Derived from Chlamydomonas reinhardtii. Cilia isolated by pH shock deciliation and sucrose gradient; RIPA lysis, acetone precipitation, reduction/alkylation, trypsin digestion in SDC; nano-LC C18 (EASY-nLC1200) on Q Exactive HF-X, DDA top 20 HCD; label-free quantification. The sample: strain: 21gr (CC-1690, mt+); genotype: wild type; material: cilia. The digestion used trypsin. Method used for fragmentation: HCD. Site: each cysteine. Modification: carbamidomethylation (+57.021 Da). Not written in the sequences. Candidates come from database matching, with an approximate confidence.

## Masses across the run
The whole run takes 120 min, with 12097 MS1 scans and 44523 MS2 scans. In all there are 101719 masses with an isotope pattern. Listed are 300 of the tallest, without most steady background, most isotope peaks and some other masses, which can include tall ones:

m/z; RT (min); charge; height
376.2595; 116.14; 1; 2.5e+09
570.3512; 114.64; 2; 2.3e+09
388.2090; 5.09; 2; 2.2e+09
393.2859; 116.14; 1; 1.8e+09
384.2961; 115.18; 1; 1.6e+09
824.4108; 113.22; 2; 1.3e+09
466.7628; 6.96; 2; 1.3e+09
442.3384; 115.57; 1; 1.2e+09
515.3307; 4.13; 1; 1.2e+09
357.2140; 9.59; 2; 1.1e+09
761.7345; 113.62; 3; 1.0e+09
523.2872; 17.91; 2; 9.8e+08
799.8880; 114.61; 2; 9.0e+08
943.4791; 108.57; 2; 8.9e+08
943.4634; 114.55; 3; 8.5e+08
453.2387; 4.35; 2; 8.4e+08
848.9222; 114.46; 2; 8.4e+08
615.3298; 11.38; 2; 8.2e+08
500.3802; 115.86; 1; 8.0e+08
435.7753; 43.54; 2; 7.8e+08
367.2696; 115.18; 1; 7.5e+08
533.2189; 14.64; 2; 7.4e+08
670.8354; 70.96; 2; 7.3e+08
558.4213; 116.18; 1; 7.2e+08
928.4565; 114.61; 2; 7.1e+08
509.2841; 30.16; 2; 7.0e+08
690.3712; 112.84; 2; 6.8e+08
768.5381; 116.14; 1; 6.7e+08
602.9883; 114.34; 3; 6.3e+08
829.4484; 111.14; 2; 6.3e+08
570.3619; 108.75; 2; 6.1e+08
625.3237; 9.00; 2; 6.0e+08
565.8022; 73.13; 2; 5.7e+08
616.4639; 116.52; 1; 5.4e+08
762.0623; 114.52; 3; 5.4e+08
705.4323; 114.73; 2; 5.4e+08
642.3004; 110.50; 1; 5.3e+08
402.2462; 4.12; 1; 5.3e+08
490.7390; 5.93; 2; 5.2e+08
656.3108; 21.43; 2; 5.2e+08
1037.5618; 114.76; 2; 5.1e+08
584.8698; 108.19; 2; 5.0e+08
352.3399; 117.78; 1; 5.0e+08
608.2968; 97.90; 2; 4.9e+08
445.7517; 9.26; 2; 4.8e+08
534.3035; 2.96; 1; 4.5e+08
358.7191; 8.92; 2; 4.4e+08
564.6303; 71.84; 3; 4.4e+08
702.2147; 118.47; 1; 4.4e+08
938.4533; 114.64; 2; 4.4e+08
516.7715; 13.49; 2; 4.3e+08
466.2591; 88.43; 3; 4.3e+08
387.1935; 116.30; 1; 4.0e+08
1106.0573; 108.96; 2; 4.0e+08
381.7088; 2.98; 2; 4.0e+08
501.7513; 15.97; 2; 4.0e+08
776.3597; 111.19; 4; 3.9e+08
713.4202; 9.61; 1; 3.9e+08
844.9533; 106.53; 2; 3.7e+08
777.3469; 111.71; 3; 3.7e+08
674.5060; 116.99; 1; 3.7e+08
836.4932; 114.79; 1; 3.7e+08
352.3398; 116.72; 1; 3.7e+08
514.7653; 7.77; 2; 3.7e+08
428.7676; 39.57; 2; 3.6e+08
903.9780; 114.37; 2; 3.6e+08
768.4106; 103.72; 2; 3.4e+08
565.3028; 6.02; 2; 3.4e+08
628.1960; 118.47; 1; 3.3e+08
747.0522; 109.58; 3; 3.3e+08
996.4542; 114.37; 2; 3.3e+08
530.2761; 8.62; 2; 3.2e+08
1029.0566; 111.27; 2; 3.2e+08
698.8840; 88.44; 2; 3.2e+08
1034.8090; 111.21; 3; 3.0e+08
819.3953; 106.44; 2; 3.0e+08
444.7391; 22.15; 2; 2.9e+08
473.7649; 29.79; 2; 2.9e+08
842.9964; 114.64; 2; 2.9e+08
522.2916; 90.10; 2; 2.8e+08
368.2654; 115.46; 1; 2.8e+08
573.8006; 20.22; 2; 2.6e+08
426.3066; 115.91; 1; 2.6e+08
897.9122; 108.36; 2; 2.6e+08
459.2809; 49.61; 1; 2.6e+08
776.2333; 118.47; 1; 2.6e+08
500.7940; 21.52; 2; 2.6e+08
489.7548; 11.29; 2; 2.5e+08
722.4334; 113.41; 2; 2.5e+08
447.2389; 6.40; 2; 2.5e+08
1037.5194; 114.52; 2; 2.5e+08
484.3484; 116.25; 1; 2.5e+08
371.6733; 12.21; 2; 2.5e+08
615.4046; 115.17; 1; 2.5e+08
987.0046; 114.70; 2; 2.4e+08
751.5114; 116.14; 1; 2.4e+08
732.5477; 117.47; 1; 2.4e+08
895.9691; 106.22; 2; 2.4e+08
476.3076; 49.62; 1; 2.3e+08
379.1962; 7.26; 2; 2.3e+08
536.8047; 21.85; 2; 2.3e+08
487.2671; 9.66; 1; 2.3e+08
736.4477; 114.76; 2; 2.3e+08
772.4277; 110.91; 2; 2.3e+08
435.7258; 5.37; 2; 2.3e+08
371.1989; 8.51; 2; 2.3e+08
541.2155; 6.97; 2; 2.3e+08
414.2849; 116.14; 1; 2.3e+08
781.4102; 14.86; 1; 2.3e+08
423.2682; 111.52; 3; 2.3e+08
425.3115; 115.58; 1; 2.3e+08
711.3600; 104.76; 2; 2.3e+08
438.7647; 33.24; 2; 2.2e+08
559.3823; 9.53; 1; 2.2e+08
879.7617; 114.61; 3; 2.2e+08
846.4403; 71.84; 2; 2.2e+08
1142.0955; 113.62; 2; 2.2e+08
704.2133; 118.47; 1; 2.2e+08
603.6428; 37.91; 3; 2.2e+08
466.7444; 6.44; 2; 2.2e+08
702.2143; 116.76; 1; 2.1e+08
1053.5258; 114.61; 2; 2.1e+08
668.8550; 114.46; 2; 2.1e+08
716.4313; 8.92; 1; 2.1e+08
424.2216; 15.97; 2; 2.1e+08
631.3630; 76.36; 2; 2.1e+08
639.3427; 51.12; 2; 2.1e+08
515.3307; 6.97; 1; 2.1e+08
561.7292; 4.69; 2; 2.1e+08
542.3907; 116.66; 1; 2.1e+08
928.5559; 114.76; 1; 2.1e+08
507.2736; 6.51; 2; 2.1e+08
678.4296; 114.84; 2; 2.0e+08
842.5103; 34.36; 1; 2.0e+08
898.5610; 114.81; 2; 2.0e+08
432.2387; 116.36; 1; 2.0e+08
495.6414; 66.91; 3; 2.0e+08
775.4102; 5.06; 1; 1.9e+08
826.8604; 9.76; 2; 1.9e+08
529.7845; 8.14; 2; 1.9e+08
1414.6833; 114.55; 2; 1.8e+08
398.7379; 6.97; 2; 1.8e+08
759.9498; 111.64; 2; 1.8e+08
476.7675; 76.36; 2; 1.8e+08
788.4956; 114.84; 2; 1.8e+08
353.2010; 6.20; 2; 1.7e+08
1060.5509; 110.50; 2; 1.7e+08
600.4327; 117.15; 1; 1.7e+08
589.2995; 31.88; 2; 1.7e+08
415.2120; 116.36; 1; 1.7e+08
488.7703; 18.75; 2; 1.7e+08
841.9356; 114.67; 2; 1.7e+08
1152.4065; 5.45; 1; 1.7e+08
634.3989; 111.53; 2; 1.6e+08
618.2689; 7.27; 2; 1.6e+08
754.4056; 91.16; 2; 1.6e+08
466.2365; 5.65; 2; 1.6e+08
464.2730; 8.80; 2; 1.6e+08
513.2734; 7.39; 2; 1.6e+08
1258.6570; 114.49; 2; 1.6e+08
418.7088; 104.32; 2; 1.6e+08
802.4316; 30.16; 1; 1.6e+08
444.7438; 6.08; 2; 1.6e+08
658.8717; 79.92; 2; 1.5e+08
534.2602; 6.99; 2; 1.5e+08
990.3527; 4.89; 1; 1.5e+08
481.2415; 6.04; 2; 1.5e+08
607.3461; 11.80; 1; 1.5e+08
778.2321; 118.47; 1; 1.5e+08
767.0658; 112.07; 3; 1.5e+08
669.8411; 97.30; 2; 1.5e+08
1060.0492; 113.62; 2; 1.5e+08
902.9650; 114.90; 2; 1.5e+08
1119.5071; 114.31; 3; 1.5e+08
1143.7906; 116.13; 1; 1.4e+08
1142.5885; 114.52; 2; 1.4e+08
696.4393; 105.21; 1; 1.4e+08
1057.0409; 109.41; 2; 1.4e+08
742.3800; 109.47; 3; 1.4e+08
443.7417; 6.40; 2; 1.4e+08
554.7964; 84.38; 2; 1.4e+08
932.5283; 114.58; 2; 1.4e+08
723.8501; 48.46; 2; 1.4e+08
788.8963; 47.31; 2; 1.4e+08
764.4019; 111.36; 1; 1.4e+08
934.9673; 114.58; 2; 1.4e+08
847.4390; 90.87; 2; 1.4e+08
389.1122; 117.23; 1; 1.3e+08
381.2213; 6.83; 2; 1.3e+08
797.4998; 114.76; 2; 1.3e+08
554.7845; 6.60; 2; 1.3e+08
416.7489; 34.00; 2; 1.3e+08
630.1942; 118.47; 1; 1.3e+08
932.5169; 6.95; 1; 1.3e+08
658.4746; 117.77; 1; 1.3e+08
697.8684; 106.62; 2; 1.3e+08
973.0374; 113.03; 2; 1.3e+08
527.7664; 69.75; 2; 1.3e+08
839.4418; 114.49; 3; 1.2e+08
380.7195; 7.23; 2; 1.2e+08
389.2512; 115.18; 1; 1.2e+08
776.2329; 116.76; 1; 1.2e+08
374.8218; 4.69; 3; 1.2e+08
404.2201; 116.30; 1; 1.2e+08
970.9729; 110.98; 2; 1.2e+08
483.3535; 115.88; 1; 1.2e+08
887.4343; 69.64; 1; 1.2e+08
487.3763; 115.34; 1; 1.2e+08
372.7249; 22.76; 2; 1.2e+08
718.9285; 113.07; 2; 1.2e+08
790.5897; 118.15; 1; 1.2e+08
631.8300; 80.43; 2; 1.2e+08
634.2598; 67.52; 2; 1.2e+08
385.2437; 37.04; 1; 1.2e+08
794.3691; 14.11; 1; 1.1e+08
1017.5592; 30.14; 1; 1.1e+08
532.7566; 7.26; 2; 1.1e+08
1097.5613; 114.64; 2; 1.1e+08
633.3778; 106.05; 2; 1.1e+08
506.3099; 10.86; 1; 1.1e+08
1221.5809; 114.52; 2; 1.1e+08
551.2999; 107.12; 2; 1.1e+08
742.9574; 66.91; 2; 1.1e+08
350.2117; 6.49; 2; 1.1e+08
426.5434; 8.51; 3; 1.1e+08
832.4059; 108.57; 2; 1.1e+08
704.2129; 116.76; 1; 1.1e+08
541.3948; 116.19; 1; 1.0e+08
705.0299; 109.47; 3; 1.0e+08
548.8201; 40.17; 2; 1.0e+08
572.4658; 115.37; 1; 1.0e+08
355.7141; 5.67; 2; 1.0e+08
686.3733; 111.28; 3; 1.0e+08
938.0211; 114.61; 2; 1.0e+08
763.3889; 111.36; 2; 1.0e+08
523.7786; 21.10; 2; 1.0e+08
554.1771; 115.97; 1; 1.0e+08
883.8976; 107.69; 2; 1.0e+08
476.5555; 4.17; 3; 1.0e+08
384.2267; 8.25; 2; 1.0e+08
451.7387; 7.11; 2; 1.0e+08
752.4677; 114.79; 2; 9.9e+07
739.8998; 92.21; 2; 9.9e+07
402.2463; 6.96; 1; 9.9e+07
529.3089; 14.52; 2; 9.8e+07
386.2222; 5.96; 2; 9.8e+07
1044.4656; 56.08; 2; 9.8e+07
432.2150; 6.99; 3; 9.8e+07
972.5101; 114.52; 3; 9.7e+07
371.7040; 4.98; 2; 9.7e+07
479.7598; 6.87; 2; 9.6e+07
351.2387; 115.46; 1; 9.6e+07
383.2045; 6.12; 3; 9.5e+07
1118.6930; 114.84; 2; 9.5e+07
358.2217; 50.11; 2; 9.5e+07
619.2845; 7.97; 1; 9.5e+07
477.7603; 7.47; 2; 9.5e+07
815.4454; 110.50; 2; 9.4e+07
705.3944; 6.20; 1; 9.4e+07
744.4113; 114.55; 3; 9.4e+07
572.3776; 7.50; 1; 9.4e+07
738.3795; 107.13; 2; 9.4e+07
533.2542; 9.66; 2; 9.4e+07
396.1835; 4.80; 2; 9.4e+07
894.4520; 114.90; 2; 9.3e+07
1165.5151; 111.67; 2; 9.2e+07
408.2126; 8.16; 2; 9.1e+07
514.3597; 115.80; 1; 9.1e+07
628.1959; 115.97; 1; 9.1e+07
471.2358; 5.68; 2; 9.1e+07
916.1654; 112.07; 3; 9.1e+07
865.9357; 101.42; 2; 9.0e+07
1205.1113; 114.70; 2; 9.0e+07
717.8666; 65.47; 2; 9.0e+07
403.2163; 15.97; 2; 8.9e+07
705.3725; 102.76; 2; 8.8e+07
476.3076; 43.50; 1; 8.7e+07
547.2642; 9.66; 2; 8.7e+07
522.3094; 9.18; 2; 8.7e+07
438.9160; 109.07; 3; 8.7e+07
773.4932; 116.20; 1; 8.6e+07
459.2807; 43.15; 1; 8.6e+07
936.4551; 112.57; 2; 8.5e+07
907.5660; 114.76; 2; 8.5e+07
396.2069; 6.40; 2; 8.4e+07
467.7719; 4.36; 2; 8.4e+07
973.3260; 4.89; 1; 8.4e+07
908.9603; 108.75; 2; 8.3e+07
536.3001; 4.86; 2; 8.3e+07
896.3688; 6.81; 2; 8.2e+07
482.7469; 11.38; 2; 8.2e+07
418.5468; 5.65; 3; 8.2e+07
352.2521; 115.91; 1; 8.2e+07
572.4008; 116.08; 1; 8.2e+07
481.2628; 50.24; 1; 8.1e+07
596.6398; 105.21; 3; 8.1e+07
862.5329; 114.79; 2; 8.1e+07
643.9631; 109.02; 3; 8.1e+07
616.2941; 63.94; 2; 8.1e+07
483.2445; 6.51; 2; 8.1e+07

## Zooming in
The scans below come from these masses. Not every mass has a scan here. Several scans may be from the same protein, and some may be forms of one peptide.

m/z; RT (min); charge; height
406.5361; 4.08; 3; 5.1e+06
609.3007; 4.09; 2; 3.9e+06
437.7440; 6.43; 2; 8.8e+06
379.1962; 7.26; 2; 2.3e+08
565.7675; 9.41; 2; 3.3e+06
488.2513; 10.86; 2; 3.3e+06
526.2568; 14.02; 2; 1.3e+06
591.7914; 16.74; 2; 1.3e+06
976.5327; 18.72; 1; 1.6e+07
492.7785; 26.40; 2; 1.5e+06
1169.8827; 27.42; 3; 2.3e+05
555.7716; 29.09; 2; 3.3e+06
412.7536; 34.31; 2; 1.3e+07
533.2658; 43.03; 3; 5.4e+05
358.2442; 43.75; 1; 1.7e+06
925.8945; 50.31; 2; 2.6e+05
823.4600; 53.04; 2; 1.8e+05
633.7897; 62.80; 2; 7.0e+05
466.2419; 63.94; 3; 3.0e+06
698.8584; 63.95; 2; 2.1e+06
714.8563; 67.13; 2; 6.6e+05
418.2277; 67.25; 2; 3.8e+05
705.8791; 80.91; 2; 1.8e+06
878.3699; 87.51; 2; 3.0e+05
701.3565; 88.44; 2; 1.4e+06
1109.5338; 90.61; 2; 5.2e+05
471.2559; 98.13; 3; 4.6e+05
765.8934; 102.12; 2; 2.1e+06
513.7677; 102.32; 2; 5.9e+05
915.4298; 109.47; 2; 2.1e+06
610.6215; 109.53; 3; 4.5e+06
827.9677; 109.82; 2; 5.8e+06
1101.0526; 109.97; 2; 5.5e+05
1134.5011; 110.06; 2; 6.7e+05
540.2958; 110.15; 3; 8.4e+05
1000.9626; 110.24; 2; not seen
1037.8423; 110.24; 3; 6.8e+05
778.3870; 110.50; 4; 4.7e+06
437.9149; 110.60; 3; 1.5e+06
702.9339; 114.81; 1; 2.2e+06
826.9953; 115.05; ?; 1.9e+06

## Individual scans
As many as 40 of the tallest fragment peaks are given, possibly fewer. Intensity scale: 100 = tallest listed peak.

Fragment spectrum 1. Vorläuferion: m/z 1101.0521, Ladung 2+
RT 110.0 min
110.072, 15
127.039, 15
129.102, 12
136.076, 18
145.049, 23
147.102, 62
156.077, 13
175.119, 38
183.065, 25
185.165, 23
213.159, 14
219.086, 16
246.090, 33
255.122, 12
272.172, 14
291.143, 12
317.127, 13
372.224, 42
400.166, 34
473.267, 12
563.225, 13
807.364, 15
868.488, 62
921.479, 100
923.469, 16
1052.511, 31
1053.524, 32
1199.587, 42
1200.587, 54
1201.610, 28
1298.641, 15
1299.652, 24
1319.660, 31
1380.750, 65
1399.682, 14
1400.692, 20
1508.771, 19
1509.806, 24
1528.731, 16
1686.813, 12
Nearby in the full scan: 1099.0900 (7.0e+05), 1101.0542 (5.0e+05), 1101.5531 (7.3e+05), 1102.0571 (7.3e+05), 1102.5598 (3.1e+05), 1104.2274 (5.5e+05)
Fragment assignments: {"y1": 175.119, "y8": 921.479, "y9": 1052.511, "y10": 1199.587, "y11": 1298.641, "y12": 1399.682, "b2": 213.159, "y3-17": 372.224, "a2": 185.165, "imm Y": 136.076, "y10 M+1": 1200.587, "y12 M+1": 1400.692}
Match: LVSSEGTQTVFMPQSGYTIR (good, 90%)

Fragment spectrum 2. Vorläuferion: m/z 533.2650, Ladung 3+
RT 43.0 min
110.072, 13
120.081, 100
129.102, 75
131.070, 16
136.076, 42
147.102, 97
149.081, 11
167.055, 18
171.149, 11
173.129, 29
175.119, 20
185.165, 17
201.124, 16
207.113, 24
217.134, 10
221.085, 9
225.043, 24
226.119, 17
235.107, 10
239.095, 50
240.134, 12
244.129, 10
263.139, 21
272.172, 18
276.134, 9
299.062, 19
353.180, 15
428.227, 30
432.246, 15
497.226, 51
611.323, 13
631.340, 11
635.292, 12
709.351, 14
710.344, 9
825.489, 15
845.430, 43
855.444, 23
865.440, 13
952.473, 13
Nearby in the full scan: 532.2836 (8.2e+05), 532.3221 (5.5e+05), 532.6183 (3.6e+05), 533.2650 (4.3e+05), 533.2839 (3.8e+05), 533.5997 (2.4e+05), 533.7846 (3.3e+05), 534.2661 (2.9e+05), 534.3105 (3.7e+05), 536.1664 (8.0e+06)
Fragment assignments: {"y1": 175.119, "y6": 635.292, "y8": 845.430, "b3": 276.134, "ATA-18 internal": 226.119, "ATA internal": 244.129, "imm F": 120.081, "imm Y": 136.076}
Match: AGFYADKPIGATACR (good, 90%)

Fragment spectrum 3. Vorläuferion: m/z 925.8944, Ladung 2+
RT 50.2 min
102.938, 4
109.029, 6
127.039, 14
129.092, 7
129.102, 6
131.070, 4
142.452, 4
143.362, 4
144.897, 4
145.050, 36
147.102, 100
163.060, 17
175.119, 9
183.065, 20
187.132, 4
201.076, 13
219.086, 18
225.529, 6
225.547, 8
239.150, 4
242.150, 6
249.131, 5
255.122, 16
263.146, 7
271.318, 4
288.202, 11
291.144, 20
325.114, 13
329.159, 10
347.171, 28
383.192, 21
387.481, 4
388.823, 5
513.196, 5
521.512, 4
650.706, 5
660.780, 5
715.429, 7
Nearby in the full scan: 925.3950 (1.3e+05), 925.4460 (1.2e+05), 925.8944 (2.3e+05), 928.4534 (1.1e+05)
Fragment assignments: none made
Match: no peptide assigned

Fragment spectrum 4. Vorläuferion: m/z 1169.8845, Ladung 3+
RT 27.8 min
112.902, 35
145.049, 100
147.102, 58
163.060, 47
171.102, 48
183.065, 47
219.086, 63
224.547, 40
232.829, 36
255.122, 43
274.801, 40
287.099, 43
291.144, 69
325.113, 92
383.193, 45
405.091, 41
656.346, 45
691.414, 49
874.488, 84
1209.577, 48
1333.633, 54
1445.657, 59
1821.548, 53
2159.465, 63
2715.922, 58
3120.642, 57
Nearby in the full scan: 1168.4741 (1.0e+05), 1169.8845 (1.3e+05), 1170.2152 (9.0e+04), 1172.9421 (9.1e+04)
Fragment assignments: none made
Match: no confident match

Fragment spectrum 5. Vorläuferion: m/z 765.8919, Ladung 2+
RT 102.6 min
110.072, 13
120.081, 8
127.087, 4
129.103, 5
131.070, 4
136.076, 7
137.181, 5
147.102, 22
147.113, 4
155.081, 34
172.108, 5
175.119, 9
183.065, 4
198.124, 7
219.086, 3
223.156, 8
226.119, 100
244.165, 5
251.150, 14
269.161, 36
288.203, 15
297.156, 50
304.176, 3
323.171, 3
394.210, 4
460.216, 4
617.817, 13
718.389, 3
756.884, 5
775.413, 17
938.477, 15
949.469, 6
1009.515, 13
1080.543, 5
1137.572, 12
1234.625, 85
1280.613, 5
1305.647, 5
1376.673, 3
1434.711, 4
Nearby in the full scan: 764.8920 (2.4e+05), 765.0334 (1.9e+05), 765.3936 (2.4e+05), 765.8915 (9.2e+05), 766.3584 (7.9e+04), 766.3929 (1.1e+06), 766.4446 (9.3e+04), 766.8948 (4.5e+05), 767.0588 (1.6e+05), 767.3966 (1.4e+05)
Fragment assignments: none made
Match: unidentified

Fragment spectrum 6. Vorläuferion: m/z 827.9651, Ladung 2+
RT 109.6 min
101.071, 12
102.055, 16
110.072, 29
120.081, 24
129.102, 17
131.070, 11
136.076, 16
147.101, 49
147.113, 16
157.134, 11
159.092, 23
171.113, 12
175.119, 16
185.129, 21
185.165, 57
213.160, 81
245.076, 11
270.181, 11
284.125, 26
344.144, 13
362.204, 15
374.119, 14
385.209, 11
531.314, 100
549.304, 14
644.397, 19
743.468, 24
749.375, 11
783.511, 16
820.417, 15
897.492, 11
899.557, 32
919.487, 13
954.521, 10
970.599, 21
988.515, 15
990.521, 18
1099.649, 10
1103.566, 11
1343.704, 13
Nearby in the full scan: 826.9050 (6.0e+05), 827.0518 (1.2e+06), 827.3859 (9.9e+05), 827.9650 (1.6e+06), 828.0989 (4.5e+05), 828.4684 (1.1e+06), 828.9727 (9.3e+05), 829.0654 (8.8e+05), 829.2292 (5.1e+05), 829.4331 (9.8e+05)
Fragment assignments: {"y1": 147.113, "y5": 531.314, "y6": 644.397, "y7": 743.468, "y9": 899.557, "y10": 970.599, "y13": 1343.704, "b2": 213.160, "y1-18": 129.102, "a2": 185.165, "DE internal": 245.076, "VDE internal": 344.144, "DEE internal": 374.119, "PSTV internal": 385.209, "imm E": 102.055}
Match: VLVDEEAGVVIPSTVK (firm, 99%)

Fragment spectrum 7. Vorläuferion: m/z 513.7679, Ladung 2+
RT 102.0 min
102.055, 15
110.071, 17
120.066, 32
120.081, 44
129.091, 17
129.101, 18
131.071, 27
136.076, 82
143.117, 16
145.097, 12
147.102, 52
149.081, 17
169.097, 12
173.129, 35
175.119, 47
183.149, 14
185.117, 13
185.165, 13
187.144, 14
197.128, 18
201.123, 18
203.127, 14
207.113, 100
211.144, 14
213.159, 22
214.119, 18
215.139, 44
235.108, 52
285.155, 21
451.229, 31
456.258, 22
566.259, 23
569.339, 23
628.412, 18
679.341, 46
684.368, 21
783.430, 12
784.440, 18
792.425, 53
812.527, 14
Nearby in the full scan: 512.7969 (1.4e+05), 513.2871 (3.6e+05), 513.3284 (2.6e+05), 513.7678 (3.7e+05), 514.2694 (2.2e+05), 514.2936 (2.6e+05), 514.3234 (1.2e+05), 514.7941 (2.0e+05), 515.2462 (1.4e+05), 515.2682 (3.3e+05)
Fragment assignments: {"y1": 175.119, "y3": 451.229, "y4": 566.259, "y5": 679.341, "y6": 792.425, "b2": 235.108, "a2": 207.113, "imm E": 102.055, "imm F": 120.081, "imm Y": 136.076}
Match: AYLLDFER (firm, 99%)

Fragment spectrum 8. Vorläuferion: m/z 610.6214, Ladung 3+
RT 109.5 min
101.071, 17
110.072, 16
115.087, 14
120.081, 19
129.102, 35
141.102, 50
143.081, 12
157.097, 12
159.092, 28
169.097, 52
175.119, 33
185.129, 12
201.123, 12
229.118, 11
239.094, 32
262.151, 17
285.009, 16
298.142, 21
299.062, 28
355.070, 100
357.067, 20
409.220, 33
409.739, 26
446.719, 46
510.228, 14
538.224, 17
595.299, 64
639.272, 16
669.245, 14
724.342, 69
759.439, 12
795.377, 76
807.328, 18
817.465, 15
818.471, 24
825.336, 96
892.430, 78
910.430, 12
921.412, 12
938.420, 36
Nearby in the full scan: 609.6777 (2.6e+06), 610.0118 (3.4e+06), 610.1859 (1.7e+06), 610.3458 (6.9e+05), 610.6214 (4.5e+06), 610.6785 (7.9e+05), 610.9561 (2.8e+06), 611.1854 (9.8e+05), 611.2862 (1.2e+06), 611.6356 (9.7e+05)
Fragment assignments: {"y1": 175.119, "y2": 262.151, "y3": 409.220, "y4": 595.299, "y5": 724.342, "y6": 795.377, "y7": 892.430, "y7^2+": 446.719, "b2": 157.097, "b5": 538.224, "b6": 639.272, "b8": 825.336, "b9": 938.420, "b8-18": 807.328, "a2": 129.102, "a5": 510.228, "a9": 910.430, "PA-28 internal": 141.102, "PA internal": 169.097, "VE-28 internal": 201.123, "VE internal": 229.118, "PAE internal": 298.142, "imm H": 110.072, "imm F": 120.081, "imm W": 159.092}
Match: GVEDHTADIPAEWFSR (firm, 99%)

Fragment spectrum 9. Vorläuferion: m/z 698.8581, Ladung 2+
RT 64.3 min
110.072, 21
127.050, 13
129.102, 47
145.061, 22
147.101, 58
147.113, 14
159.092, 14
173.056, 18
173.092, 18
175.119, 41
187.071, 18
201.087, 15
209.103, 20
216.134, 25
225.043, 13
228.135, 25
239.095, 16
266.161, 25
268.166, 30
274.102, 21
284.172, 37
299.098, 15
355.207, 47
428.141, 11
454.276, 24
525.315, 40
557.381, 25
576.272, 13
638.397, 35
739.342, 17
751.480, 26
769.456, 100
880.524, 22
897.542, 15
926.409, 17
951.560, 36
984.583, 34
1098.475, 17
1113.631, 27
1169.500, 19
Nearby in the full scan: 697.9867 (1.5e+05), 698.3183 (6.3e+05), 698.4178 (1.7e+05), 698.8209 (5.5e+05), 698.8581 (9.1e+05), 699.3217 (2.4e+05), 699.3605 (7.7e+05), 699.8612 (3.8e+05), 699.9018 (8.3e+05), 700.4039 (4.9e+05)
Fragment assignments: {"y1": 147.113, "y2": 284.172, "y3": 355.207, "y4": 454.276, "y5": 525.315, "y6": 638.397, "y7": 751.480, "y8": 880.524, "y9": 951.560, "b2": 173.056, "y1-18": 129.102, "y2-18": 266.161, "b4-18": 299.098, "b5-18": 428.141, "a2": 145.061, "SGE internal": 274.102, "imm H": 110.072}
Match: GDSGEAELLAVAHK (firm, 99%)

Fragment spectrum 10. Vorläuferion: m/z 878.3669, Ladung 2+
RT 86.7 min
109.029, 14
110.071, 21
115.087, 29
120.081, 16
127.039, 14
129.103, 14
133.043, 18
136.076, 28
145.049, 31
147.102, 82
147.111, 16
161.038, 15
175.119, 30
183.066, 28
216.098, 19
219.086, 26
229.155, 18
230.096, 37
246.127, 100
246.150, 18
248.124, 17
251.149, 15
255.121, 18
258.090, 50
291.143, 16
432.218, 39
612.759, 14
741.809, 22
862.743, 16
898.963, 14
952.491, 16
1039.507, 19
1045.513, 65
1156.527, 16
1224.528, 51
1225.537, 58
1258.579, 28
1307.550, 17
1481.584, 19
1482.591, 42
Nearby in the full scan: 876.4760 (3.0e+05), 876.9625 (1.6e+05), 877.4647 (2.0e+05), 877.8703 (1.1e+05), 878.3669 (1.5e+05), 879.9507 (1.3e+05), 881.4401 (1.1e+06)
Fragment assignments: {"y1": 175.119, "y4": 432.218, "y11": 1224.528, "y11^2+": 612.759, "y13": 1481.584, "a1": 133.043, "a2": 246.127, "imm Y": 136.076, "y11 M+1": 1225.537, "y13 M+1": 1482.591}
Match: CIPCPSGYWSDEGAR via the M+1 peak (tentative, 55%)

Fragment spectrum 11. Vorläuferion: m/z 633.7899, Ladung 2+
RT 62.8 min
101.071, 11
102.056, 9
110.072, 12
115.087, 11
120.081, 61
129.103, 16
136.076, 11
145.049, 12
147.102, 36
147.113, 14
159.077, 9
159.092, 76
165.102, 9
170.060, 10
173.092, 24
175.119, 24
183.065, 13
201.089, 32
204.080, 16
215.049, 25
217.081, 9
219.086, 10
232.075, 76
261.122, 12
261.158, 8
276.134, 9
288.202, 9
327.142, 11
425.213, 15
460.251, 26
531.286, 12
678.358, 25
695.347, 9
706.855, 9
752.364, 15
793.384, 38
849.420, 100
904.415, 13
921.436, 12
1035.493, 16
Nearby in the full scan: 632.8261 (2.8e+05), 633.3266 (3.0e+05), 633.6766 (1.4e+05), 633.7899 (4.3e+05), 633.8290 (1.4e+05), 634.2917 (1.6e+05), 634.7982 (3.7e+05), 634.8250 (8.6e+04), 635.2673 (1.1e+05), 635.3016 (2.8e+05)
Fragment assignments: {"y1": 175.119, "y6": 695.347, "y7": 752.364, "y8": 849.420, "y8^2+": 425.213, "y9": 1035.493, "b2": 232.075, "a2": 204.080, "AS internal": 159.077, "imm Q": 101.071, "imm F": 120.081, "imm W": 159.092}
Match: ACWPGSFASQR (firm, 99%)

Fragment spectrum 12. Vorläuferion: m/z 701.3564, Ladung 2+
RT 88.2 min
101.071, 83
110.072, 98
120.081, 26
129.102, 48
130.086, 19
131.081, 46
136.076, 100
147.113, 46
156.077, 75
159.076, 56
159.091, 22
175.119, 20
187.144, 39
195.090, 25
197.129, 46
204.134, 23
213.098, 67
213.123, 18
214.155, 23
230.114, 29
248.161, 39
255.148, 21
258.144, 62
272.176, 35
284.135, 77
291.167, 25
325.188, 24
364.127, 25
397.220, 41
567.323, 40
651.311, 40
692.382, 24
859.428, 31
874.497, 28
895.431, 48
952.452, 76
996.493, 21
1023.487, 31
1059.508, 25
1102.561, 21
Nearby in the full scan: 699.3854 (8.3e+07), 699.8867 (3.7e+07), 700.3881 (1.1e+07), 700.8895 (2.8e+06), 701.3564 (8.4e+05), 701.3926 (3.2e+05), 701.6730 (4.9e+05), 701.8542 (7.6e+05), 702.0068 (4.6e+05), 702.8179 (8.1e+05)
Fragment assignments: {"y1": 156.077, "y2": 213.098, "y3": 284.135, "y4": 397.220, "y6": 567.323, "y8": 859.428, "y10": 1059.508, "y2-18": 195.090, "b2-18": 197.129, "b3-18": 325.188, "a2": 187.144, "TQ internal": 230.114, "imm Q": 101.071, "imm H": 110.072, "imm Y": 136.076}
Match: LTQAEYEGLIAGH (firm, 99%)

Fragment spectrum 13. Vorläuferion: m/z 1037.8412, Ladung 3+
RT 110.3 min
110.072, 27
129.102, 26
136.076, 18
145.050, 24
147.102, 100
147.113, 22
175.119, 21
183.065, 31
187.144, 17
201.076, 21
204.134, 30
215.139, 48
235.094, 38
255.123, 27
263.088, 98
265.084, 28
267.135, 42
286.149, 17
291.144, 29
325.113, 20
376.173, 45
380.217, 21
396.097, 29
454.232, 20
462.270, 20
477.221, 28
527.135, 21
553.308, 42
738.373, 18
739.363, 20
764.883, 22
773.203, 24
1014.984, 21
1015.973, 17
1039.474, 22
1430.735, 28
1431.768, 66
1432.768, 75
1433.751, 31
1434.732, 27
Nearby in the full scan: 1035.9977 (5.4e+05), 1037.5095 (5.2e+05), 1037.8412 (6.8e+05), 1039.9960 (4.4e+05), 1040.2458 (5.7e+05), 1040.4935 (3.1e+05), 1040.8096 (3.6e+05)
Fragment assignments: {"y1": 147.113, "y2": 204.134, "y4": 454.232, "y7": 739.363, "b2": 286.149, "b5": 553.308, "b13^2+": 764.883, "b17^2+": 1014.984, "y1-18": 129.102, "imm H": 110.072, "imm Y": 136.076}
Match: REPGLPHLQHFTDQQEDMLVGLN[Deamidated]SYGK via the M+1 peak (good, 85%)

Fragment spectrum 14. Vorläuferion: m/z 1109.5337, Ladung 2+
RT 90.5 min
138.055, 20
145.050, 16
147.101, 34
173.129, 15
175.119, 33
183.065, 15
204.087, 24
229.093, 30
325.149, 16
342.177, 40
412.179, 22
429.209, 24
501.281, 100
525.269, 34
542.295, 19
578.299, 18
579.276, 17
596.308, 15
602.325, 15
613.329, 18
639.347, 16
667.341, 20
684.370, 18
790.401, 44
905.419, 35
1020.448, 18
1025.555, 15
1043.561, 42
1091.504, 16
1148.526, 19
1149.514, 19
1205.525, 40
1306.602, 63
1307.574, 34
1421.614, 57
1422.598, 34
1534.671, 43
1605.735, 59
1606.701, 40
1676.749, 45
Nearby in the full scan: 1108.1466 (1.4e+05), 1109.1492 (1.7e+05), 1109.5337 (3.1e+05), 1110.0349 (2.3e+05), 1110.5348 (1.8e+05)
Fragment assignments: {"y1": 175.119, "y4": 501.281, "y5": 602.325, "y7": 790.401, "y8": 905.419, "y9": 1020.448, "y10": 1091.504, "y11": 1148.526, "y12": 1205.525, "y13": 1306.602, "y14": 1421.614, "y15": 1534.671, "y16": 1605.735, "y17": 1676.749, "b4": 429.209, "b5": 542.295, "b6": 613.329, "b7": 684.370, "b4-17": 412.179, "b5-17": 525.269, "b6-17": 596.308, "b7-17": 667.341, "a2": 173.129, "NN internal": 229.093, "LNN internal": 342.177}
Match: SLNNLAALDTGGADDSTTPTQR (firm, 99%)

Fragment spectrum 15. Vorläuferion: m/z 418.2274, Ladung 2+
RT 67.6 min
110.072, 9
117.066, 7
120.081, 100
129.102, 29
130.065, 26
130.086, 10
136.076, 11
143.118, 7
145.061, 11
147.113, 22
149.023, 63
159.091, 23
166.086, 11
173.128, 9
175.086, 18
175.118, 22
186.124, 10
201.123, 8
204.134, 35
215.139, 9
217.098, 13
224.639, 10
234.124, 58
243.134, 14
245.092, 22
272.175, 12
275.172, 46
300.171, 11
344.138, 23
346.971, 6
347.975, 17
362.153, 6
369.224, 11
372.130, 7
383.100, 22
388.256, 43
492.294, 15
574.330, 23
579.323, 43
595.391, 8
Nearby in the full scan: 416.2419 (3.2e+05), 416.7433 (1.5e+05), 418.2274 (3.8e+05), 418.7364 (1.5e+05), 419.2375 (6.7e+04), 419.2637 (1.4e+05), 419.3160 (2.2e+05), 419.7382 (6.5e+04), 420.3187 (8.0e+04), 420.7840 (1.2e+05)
Fragment assignments: {"y1": 147.113, "y2": 204.134, "y3": 275.172, "y4": 388.256, "y5": 574.330, "y1-18": 129.102, "y1-17": 130.086, "y2-18": 186.124, "b2-17": 245.092, "a2": 234.124, "WL-28 internal": 272.175, "WL internal": 300.171, "imm F": 120.081, "imm W": 159.091}
Match: NFWLAGK (firm, 99%)

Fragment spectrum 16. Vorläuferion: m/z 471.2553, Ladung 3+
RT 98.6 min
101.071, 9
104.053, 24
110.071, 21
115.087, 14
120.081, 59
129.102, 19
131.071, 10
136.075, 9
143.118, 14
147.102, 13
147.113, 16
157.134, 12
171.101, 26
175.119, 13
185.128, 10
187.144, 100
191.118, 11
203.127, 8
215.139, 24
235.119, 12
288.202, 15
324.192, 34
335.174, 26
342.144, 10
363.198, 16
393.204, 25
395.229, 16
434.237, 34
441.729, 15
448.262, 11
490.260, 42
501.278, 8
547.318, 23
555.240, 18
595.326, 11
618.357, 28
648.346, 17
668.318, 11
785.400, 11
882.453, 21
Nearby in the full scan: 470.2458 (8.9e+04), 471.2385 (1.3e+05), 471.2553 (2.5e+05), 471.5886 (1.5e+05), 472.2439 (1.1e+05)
Fragment assignments: {"y1": 175.119, "y5": 501.278, "y6": 648.346, "y7": 785.400, "y7^2+": 393.204, "y8": 882.453, "y8^2+": 441.729, "y9^2+": 490.260, "b2": 215.139, "a2": 187.144, "LA-28 internal": 157.134, "LA internal": 185.128, "PH internal": 235.119, "imm H": 110.071, "imm F": 120.081}
Match: TLAFPPHFSPAAR (firm, 99%)

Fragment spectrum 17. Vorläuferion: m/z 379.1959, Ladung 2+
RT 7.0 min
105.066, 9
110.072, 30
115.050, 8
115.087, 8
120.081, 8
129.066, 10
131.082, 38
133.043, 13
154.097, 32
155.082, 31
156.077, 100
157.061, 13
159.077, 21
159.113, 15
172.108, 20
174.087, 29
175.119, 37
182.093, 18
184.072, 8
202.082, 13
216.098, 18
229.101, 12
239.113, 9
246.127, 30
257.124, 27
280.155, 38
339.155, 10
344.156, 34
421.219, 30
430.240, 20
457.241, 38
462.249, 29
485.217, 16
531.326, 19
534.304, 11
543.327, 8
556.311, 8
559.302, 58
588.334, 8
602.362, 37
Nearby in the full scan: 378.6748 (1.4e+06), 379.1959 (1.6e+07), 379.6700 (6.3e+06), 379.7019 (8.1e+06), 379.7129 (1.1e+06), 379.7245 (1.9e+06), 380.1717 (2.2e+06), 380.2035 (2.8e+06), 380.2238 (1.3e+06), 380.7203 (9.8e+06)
Fragment assignments: none made
Match: not identified

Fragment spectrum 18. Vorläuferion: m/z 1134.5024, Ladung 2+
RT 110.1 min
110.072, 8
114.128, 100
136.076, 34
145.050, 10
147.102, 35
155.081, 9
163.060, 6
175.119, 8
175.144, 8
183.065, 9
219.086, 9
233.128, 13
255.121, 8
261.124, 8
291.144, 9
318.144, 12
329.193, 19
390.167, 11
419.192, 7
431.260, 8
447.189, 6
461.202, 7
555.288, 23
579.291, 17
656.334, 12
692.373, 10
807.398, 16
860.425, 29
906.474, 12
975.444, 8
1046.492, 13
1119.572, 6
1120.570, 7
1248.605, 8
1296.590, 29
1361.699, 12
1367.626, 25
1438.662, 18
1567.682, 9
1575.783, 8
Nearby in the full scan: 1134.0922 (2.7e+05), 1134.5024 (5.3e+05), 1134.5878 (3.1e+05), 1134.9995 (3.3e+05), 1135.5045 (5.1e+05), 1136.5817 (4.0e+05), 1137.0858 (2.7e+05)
Fragment assignments: {"y1": 175.119, "y3": 329.193, "y5": 555.288, "y6": 656.334, "y8": 860.425, "y9": 975.444, "y10": 1046.492, "y12": 1296.590, "y13": 1367.626, "y14": 1438.662, "y15": 1567.682, "YGP internal": 318.144, "PYE internal": 390.167, "GPYE internal": 447.189, "PYEA internal": 461.202, "imm Y": 136.076}
Match: GYYGPYEAAYSADGFTPEGPR (firm, 99%)

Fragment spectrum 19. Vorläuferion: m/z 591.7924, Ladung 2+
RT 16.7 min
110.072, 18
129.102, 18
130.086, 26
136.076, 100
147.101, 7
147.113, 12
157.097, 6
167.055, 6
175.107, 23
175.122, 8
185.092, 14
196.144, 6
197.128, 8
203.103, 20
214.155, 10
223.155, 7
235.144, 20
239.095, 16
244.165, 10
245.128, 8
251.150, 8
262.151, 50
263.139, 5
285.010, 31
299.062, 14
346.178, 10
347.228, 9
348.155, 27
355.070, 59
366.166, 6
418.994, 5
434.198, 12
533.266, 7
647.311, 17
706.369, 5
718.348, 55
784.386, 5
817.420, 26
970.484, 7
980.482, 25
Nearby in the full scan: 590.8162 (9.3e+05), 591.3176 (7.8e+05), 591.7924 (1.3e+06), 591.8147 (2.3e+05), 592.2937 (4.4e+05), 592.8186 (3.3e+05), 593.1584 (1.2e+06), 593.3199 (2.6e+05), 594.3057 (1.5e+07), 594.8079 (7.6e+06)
Fragment assignments: {"y1": 175.122, "y2": 262.151, "y4": 434.198, "y5": 533.266, "y6": 647.311, "y7": 718.348, "y8": 817.420, "y9": 980.482, "b2": 203.103, "b3": 366.166, "b2-18": 185.092, "b3-18": 348.155, "a2": 175.107, "VG-28 internal": 129.102, "VG internal": 157.097, "YV-28 internal": 235.144, "YV internal": 263.139, "imm Y": 136.076}
Match: TTYVANVGDSR (firm, 99%)

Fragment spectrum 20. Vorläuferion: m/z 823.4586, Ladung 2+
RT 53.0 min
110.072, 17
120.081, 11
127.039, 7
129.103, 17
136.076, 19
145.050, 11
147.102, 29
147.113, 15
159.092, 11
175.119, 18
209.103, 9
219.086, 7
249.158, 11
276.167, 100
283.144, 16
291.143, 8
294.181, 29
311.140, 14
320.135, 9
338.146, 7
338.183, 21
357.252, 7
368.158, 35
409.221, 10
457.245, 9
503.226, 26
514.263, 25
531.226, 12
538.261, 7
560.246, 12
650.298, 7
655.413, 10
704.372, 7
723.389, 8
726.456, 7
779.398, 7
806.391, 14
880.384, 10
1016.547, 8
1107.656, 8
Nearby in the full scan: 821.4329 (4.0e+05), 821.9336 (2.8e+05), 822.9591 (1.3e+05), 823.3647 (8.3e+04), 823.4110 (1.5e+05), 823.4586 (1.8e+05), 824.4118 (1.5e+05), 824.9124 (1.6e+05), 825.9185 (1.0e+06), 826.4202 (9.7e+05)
Fragment assignments: {"y1": 147.113, "y6": 655.413, "y7": 726.456, "y11": 1107.656, "b3": 338.183, "b4": 409.221, "b5": 538.261, "y1-18": 129.103, "imm H": 110.072}
Match: TVHAEPANVAPIVQAK via the M+1 peak (good, 90%)

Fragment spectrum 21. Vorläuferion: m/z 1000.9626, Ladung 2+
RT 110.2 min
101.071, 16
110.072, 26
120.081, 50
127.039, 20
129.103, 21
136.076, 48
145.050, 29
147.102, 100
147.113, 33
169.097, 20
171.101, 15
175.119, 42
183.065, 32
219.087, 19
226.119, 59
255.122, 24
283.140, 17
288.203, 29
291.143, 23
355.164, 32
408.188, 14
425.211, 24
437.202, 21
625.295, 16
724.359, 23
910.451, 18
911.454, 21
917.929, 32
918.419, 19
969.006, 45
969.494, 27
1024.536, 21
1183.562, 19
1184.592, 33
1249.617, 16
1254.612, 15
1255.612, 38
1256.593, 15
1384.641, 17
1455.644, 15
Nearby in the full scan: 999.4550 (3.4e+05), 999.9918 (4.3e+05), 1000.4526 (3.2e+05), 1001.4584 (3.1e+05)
Fragment assignments: {"y1": 175.119, "y3": 425.211, "y5": 625.295, "y6": 724.359, "y8": 910.451, "y10": 1183.562, "y11": 1254.612, "y3-17": 408.188, "y16-18^2+": 917.929, "y16-17^2+": 918.419, "imm Q": 101.071, "imm F": 120.081, "imm Y": 136.076, "y8 M+1": 911.454, "y11 M+1": 1255.612}
Match: FEDPQEACLSVVAESYR via the M+1 peak (good, 90%)

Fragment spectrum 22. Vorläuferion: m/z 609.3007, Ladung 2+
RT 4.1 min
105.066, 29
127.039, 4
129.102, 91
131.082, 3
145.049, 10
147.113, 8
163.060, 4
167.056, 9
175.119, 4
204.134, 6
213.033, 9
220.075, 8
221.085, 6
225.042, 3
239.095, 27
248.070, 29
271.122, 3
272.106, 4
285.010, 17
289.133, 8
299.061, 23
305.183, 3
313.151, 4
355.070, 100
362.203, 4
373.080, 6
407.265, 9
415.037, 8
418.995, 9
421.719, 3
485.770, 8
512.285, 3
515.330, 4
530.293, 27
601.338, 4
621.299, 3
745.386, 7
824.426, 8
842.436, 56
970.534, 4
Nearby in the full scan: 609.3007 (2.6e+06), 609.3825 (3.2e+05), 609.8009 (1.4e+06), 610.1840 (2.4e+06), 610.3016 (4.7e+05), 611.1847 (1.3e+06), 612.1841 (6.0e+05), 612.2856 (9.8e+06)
Fragment assignments: {"y1": 147.113, "y2": 204.134, "y3": 305.183, "y4": 362.203, "y6": 530.293, "y9": 745.386, "y10": 842.436, "y10^2+": 421.719, "y11": 970.534, "y11^2+": 485.770, "b2": 248.070, "y1-18": 129.102, "y6-18": 512.285, "y10-18": 824.426, "a2": 220.075, "PGSA internal": 313.151}
Match: SCKPGSAPAGTGK (firm, 99%)

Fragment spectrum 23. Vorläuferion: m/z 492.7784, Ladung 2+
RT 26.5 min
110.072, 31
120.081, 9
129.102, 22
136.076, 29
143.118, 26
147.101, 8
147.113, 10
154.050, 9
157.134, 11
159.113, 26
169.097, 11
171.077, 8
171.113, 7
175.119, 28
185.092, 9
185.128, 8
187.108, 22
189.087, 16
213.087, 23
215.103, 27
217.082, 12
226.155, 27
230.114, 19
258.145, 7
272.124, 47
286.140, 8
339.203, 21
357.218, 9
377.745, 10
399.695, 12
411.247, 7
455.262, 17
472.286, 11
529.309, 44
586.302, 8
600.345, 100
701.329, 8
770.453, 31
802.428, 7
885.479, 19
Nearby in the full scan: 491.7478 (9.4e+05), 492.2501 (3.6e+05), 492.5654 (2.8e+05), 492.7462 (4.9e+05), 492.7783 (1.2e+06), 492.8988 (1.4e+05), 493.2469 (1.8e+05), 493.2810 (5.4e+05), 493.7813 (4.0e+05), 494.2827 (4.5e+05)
Fragment assignments: {"y1": 175.119, "y4": 472.286, "y5": 529.309, "y6": 600.345, "y7^2+": 357.218, "y8": 770.453, "y9": 885.479, "b2": 215.103, "b3": 272.124, "y4-17": 455.262, "a2": 187.108, "GI-28 internal": 143.118, "IA-28 internal": 157.134, "GI internal": 171.113, "IA internal": 185.128, "DGI internal": 286.140, "IAGP internal": 339.203}
Match: VDGIAGPVTR (firm, 99%)

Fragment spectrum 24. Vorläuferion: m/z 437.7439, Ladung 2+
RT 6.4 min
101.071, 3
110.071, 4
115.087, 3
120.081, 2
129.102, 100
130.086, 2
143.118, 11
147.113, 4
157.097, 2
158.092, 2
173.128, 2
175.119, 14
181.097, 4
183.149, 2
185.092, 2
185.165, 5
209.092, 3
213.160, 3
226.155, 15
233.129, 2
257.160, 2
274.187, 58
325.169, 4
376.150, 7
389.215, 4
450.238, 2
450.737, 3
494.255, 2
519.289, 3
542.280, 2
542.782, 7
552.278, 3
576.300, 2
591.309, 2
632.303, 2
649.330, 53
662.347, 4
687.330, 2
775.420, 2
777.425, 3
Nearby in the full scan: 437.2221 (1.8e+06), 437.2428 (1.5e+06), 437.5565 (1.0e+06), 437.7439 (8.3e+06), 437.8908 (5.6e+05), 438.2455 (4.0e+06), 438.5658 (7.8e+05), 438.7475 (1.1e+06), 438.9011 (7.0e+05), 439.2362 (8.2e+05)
Fragment assignments: {"y1": 175.119, "y2": 274.187, "y3": 389.215, "y4": 552.278, "y5": 649.330, "y5^2+": 325.169, "y6": 777.425, "b2": 226.155, "y1-17": 158.092, "y2-17": 257.160, "y5-17": 632.303, "PYD internal": 376.150}
Match: PKPYDVR (firm, 99%)

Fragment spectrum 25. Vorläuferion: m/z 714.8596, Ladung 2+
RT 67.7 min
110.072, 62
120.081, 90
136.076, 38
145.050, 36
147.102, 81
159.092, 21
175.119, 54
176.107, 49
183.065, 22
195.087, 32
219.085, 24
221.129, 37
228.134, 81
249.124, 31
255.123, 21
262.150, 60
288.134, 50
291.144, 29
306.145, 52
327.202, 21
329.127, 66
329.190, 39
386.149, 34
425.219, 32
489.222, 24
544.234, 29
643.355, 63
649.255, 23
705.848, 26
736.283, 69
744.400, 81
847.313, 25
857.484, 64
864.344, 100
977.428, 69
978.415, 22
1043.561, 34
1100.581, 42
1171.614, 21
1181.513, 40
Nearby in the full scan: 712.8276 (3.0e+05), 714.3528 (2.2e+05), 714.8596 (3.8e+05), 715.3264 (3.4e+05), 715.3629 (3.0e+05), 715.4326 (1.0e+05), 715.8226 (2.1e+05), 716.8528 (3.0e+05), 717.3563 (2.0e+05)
Fragment assignments: {"y1": 175.119, "y7": 643.355, "y8": 744.400, "y9": 857.484, "y10": 1043.561, "y11": 1100.581, "y12": 1171.614, "b3": 329.127, "b4": 386.149, "y3-18": 329.190, "precursor-18^2+": 705.848, "imm W": 159.092}
Match: CPAGWITPAAGTAR (firm, 99%)
Probable co-eluting peptide: FTGFIQSCCPGR, 2+, precursor 715.32. Ions: b2 249.124, b3 306.145, y4 489.222, y5 649.255, y6 736.283, y7 864.344, y8 977.428, y10 1181.513

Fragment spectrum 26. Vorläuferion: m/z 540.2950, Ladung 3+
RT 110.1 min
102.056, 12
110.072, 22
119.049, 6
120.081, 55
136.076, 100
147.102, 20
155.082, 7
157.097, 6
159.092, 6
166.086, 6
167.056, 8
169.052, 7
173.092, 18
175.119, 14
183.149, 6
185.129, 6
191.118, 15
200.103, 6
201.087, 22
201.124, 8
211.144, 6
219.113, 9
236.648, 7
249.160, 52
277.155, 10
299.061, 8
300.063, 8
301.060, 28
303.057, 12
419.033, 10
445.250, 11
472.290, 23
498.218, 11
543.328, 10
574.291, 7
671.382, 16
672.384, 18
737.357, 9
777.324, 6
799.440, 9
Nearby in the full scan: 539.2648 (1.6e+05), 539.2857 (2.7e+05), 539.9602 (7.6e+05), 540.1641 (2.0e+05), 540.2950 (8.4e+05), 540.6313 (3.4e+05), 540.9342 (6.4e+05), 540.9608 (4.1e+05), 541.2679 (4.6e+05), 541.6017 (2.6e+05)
Fragment assignments: {"y1": 175.119, "y4": 472.290, "y4^2+": 236.648, "y5": 543.328, "y7": 671.382, "y9": 799.440, "b2": 201.087, "a2": 173.092, "AGA internal": 200.103, "imm E": 102.056, "imm F": 120.081, "y7 M+1": 672.384}
Match: AEFVSALTGAGAAPLSR via the M+1 peak (good, 90%)

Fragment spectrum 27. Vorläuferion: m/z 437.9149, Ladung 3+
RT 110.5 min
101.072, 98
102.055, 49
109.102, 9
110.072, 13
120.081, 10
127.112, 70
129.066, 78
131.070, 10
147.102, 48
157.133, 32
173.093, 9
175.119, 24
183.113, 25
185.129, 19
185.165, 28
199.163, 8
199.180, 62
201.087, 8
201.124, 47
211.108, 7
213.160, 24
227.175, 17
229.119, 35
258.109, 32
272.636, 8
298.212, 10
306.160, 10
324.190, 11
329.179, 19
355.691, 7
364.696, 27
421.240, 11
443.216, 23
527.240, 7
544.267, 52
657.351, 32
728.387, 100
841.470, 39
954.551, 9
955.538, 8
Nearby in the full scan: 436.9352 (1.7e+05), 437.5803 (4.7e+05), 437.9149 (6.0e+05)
Fragment assignments: {"y1": 175.119, "y2": 306.160, "y3": 443.216, "y4": 544.267, "y4^2+": 272.636, "y5": 657.351, "y5^2+": 329.179, "y6": 728.387, "y6^2+": 364.696, "y7": 841.470, "y7^2+": 421.240, "y8": 954.551, "b2": 129.066, "b3": 258.109, "y4-17": 527.240, "y6-18^2+": 355.691, "a2": 101.072, "IA-28 internal": 157.133, "AE-28 internal": 173.093, "IA internal": 185.129, "VL-28 internal": 185.165, "LI-28 internal": 199.180, "AE internal": 201.087, "EV-28 internal": 201.124, "EV-18 internal": 211.108, "VL internal": 213.160, "LI internal": 227.175, "EV internal": 229.119, "LIA internal": 298.212, "imm E": 102.055, "imm H": 110.072}
Match: GAEVLIALTHMR via the M+1 peak (firm, 99%)

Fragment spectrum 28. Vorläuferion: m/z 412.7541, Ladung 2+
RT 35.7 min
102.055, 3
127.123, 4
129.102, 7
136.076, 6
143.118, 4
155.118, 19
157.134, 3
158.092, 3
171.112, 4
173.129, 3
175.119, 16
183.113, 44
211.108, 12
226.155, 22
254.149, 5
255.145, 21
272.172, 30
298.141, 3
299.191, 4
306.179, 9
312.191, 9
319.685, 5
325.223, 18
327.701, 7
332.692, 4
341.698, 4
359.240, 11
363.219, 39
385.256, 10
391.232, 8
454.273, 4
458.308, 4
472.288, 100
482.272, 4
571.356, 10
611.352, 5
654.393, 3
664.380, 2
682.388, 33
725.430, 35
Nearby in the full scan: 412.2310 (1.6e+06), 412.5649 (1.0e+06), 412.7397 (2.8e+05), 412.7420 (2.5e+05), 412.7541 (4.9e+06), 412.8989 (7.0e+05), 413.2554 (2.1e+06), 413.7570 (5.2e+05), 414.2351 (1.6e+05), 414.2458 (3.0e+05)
Fragment assignments: {"y1": 175.119, "y2": 272.172, "y6": 654.393, "y6^2+": 327.701, "b2": 171.112, "y1-17": 158.092, "y2-17": 255.145, "a2": 143.118}
Match: AVALTPPR (tentative, 40%)

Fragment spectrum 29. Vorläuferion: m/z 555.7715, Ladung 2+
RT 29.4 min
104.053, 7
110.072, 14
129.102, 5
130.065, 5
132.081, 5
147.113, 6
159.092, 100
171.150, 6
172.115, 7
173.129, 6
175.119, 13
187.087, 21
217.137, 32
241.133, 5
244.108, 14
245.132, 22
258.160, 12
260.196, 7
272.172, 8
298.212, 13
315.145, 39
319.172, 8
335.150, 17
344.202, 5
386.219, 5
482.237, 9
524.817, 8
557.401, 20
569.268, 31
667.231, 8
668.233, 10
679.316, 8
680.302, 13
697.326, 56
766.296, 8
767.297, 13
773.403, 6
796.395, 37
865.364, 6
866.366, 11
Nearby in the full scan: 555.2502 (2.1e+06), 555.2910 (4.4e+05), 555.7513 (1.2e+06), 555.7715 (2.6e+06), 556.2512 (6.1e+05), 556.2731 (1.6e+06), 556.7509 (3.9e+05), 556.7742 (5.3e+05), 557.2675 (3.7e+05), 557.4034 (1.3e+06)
Fragment assignments: {"y1": 175.119, "y3": 319.172, "y4": 482.237, "y5": 569.268, "y6": 697.326, "y7": 796.395, "b3": 315.145, "y6-18": 679.316, "y6-17": 680.302, "GW internal": 244.108, "imm W": 159.092}
Match: AGWVQSYGSR (firm, 99%)
Probable co-eluting peptide: MLVVCGDCR, 2+, precursor 555.25. Ions: b2 245.132, y2 335.150, b3 344.202, y5 667.231, y6 766.296, y7 865.364

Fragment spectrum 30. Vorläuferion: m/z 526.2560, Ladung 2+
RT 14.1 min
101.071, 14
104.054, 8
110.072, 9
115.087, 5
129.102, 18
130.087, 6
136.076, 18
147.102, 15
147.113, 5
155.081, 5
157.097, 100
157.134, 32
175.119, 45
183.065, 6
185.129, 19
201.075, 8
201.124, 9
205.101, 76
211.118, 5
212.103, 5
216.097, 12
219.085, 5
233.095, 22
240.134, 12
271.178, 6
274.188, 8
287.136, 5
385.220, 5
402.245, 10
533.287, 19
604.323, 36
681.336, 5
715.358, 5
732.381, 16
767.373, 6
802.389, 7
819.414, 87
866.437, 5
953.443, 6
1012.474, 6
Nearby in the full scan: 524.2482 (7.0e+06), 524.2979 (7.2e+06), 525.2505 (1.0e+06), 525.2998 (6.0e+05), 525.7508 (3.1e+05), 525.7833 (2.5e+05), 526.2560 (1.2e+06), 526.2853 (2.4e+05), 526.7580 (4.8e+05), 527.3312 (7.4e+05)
Fragment assignments: {"y1": 175.119, "y2": 274.188, "y3": 402.245, "y4": 533.287, "y5": 604.323, "y6": 732.381, "y7": 819.414, "b2": 233.095, "y3-17": 385.220, "y6-17": 715.358, "y7-17": 802.389, "a2": 205.101, "SQ internal": 216.097, "SQA internal": 287.136, "imm Q": 101.071, "imm M": 104.054}
Match: TMSQAMQVR (firm, 99%)

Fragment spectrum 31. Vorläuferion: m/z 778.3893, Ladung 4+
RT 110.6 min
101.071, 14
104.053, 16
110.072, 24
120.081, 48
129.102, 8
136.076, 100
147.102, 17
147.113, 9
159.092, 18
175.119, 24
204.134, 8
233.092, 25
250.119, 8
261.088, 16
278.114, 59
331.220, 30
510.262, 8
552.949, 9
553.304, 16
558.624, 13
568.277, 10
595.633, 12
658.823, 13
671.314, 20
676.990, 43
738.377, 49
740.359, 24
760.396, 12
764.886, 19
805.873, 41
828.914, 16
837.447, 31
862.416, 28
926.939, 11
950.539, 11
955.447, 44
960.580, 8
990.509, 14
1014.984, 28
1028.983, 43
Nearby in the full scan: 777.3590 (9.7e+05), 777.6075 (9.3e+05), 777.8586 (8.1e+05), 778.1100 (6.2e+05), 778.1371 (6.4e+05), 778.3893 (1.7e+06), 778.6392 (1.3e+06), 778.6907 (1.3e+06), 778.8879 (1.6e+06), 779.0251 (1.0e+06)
Fragment assignments: {"y1": 147.113, "y2": 204.134, "y5": 568.277, "y7": 738.377, "y8": 837.447, "y9": 950.539, "b5": 553.304, "b13^2+": 764.886, "b13^3+": 510.262, "b14^2+": 828.914, "b14^3+": 552.949, "b15^3+": 595.633, "b17^2+": 1014.984, "b17^3+": 676.990, "y1-18": 129.102, "imm Q": 101.071, "imm M": 104.053, "imm H": 110.072, "imm F": 120.081, "imm Y": 136.076}
Match: REPGLPHLQHFTDQQEDMLVGLNSYGK via the M+1 peak (good, 90%)

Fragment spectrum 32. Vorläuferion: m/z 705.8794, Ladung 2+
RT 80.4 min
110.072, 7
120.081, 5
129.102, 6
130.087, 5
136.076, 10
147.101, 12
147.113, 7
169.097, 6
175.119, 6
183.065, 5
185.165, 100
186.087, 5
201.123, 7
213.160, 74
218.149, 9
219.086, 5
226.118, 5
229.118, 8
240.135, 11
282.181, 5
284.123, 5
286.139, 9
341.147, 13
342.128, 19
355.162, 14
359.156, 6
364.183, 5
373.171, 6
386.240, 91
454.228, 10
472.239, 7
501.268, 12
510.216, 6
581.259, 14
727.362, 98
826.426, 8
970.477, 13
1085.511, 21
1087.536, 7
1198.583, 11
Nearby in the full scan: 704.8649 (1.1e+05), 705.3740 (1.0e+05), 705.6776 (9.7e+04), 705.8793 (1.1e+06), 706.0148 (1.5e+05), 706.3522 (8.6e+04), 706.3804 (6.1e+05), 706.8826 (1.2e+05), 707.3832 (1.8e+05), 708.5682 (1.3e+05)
Fragment assignments: {"y1": 147.113, "y2": 218.149, "y4": 386.240, "y5": 501.268, "y7": 727.362, "y7^2+": 364.183, "y8": 826.426, "y10": 970.477, "y11": 1085.511, "y12": 1198.583, "b2": 213.160, "y1-18": 129.102, "y1-17": 130.087, "y2-17": 201.123, "a2": 185.165, "PA internal": 169.097, "ID internal": 229.118, "PAA internal": 240.135, "DPA internal": 284.123, "IDG internal": 286.139, "PED internal": 342.128, "DPAA internal": 355.162, "DGSV internal": 359.156, "IDGS internal": 373.171, "PEDPA internal": 510.216, "PEDPAA internal": 581.259}
Match: LVIDGSVPEDPAAK (firm, 99%)

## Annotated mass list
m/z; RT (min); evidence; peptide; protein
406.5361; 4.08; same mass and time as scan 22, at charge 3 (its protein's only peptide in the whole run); SCKPGSAPAGTGK; C-type lectin domain-containing protein (A0A2K3CTD2) (rests on one peptide)
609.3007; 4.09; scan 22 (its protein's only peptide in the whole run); SCKPGSAPAGTGK; C-type lectin domain-containing protein (A0A2K3CTD2) (rests on one peptide)
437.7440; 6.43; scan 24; PKPYDVR; 5-methyltetrahydropteroyltriglutamate--homocysteine S-methyltransferase (A8JH37)
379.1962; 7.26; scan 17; not assigned; -
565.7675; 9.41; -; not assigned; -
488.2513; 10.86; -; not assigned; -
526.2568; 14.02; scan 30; TMSQAMQVR; EF-hand domain-containing protein (A0A2K3CX80)
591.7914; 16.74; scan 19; TTYVANVGDSR; protein-serine/threonine phosphatase (A0A2K3DAN5)
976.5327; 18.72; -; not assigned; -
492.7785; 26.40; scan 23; VDGIAGPVTR; EF-hand domain-containing protein (A0A2K3CX80)
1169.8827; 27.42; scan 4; not assigned; -
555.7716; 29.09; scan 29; AGWVQSYGSR; 5-methyltetrahydropteroyltriglutamate--homocysteine S-methyltransferase (A8JH37)
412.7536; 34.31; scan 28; AVALTPPR (only a guess); -
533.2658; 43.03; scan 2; AGFYADKPIGATACR; Tyrosine-protein kinase ephrin type A/B receptor-like domain-containing protein (A0A2K3DRK8)
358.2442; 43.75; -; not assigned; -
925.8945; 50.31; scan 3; not assigned; -
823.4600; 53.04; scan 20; TVHAEPANVAPIVQAK via the M+1 peak; 5'-nucleotidase (A0A2K3DXP6)
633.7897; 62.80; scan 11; ACWPGSFASQR; Tyrosine-protein kinase ephrin type A/B receptor-like domain-containing protein (A0A2K3DRK8)
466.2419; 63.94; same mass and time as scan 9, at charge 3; GDSGEAELLAVAHK; 5-methyltetrahydropteroyltriglutamate--homocysteine S-methyltransferase (A8JH37)
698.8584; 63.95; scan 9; GDSGEAELLAVAHK; 5-methyltetrahydropteroyltriglutamate--homocysteine S-methyltransferase (A8JH37)
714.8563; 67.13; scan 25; CPAGWITPAAGTAR; Tyrosine-protein kinase ephrin type A/B receptor-like domain-containing protein (A0A2K3DRK8)
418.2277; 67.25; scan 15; NFWLAGK; Tyrosine-protein kinase ephrin type A/B receptor-like domain-containing protein (A0A2K3DRK8)
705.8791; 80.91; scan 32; LVIDGSVPEDPAAK; 5'-nucleotidase (A0A2K3DXP6)
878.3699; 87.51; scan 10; CIPCPSGYWSDEGAR via the M+1 peak (uncertain); Tyrosine-protein kinase ephrin type A/B receptor-like domain-containing protein (A0A2K3DRK8), if the peptide is right
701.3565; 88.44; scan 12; LTQAEYEGLIAGH; 5-methyltetrahydropteroyltriglutamate--homocysteine S-methyltransferase (A8JH37)
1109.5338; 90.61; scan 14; SLNNLAALDTGGADDSTTPTQR; 5'-nucleotidase (A0A2K3DXP6)
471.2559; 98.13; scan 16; TLAFPPHFSPAAR; protein-serine/threonine phosphatase (A0A2K3DAN5)
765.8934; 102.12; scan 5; not assigned; -
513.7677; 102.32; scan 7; AYLLDFER; EF-hand domain-containing protein (A0A2K3CX80)
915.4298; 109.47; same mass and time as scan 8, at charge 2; GVEDHTADIPAEWFSR; 5-methyltetrahydropteroyltriglutamate--homocysteine S-methyltransferase (A8JH37)
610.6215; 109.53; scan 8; GVEDHTADIPAEWFSR; 5-methyltetrahydropteroyltriglutamate--homocysteine S-methyltransferase (A8JH37)
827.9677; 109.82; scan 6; VLVDEEAGVVIPSTVK; 5'-nucleotidase (A0A2K3DXP6)
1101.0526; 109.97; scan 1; LVSSEGTQTVFMPQSGYTIR; protein-serine/threonine phosphatase (A0A2K3DAN5)
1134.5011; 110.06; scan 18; GYYGPYEAAYSADGFTPEGPR; Tyrosine-protein kinase ephrin type A/B receptor-like domain-containing protein (A0A2K3DRK8)
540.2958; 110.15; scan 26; AEFVSALTGAGAAPLSR via the M+1 peak; EF-hand domain-containing protein (A0A2K3CX80)
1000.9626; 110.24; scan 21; FEDPQEACLSVVAESYR via the M+1 peak; protein-serine/threonine phosphatase (A0A2K3DAN5)
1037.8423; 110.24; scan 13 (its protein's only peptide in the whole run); REPGLPHLQHFTDQQEDMLVGLN[Deamidated]SYGK via the M+1 peak; Uncharacterized protein (A8J850) (rests on one peptide)
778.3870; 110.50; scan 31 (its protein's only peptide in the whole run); REPGLPHLQHFTDQQEDMLVGLNSYGK via the M+1 peak; Uncharacterized protein (A8J850) (rests on one peptide)
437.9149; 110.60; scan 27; GAEVLIALTHMR via the M+1 peak; 5'-nucleotidase (A0A2K3DXP6)
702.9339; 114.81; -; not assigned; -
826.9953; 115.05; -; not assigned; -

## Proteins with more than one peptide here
- Scans 1, 16, 19 and 21: 4 peptides of protein-serine/threonine phosphatase (CHLRE_10g443550v5, A0A2K3DAN5). These scans cover residues 51-70, 180-190, 325-341 and 979-991 of its 1072 residues.
- Scans 2, 11, 15, 18 and 25: 5 peptides of Tyrosine-protein kinase ephrin type A/B receptor-like domain-containing protein (CHLRE_06g309900v5, A0A2K3DRK8). These scans cover residues 433-439, 498-508, 625-638, 644-658 and 663-683 of its 928 residues. Scan 10 may belong here too.
- Scans 6, 14, 20, 27 and 32: 5 peptides of 5'-nucleotidase (CHLRE_03g180450v5, A0A2K3DXP6). These scans cover residues 8-23, 252-263, 332-345, 528-543 and 578-599 of its 634 residues.
- Scans 7, 23, 26 and 30: 4 peptides of EF-hand domain-containing protein (CHLRE_14g609202v5, A0A2K3CX80). These scans cover residues 40-48, 114-121, 448-457 and 655-671 of its 715 residues.
- Scans 8, 9, 12, 24 and 29: 5 peptides of 5-methyltetrahydropteroyltriglutamate--homocysteine S-methyltransferase (CHLRE_03g180750v5, A8JH37). These scans cover residues 31-44, 413-435, 471-483 and 525-534 of its 815 residues.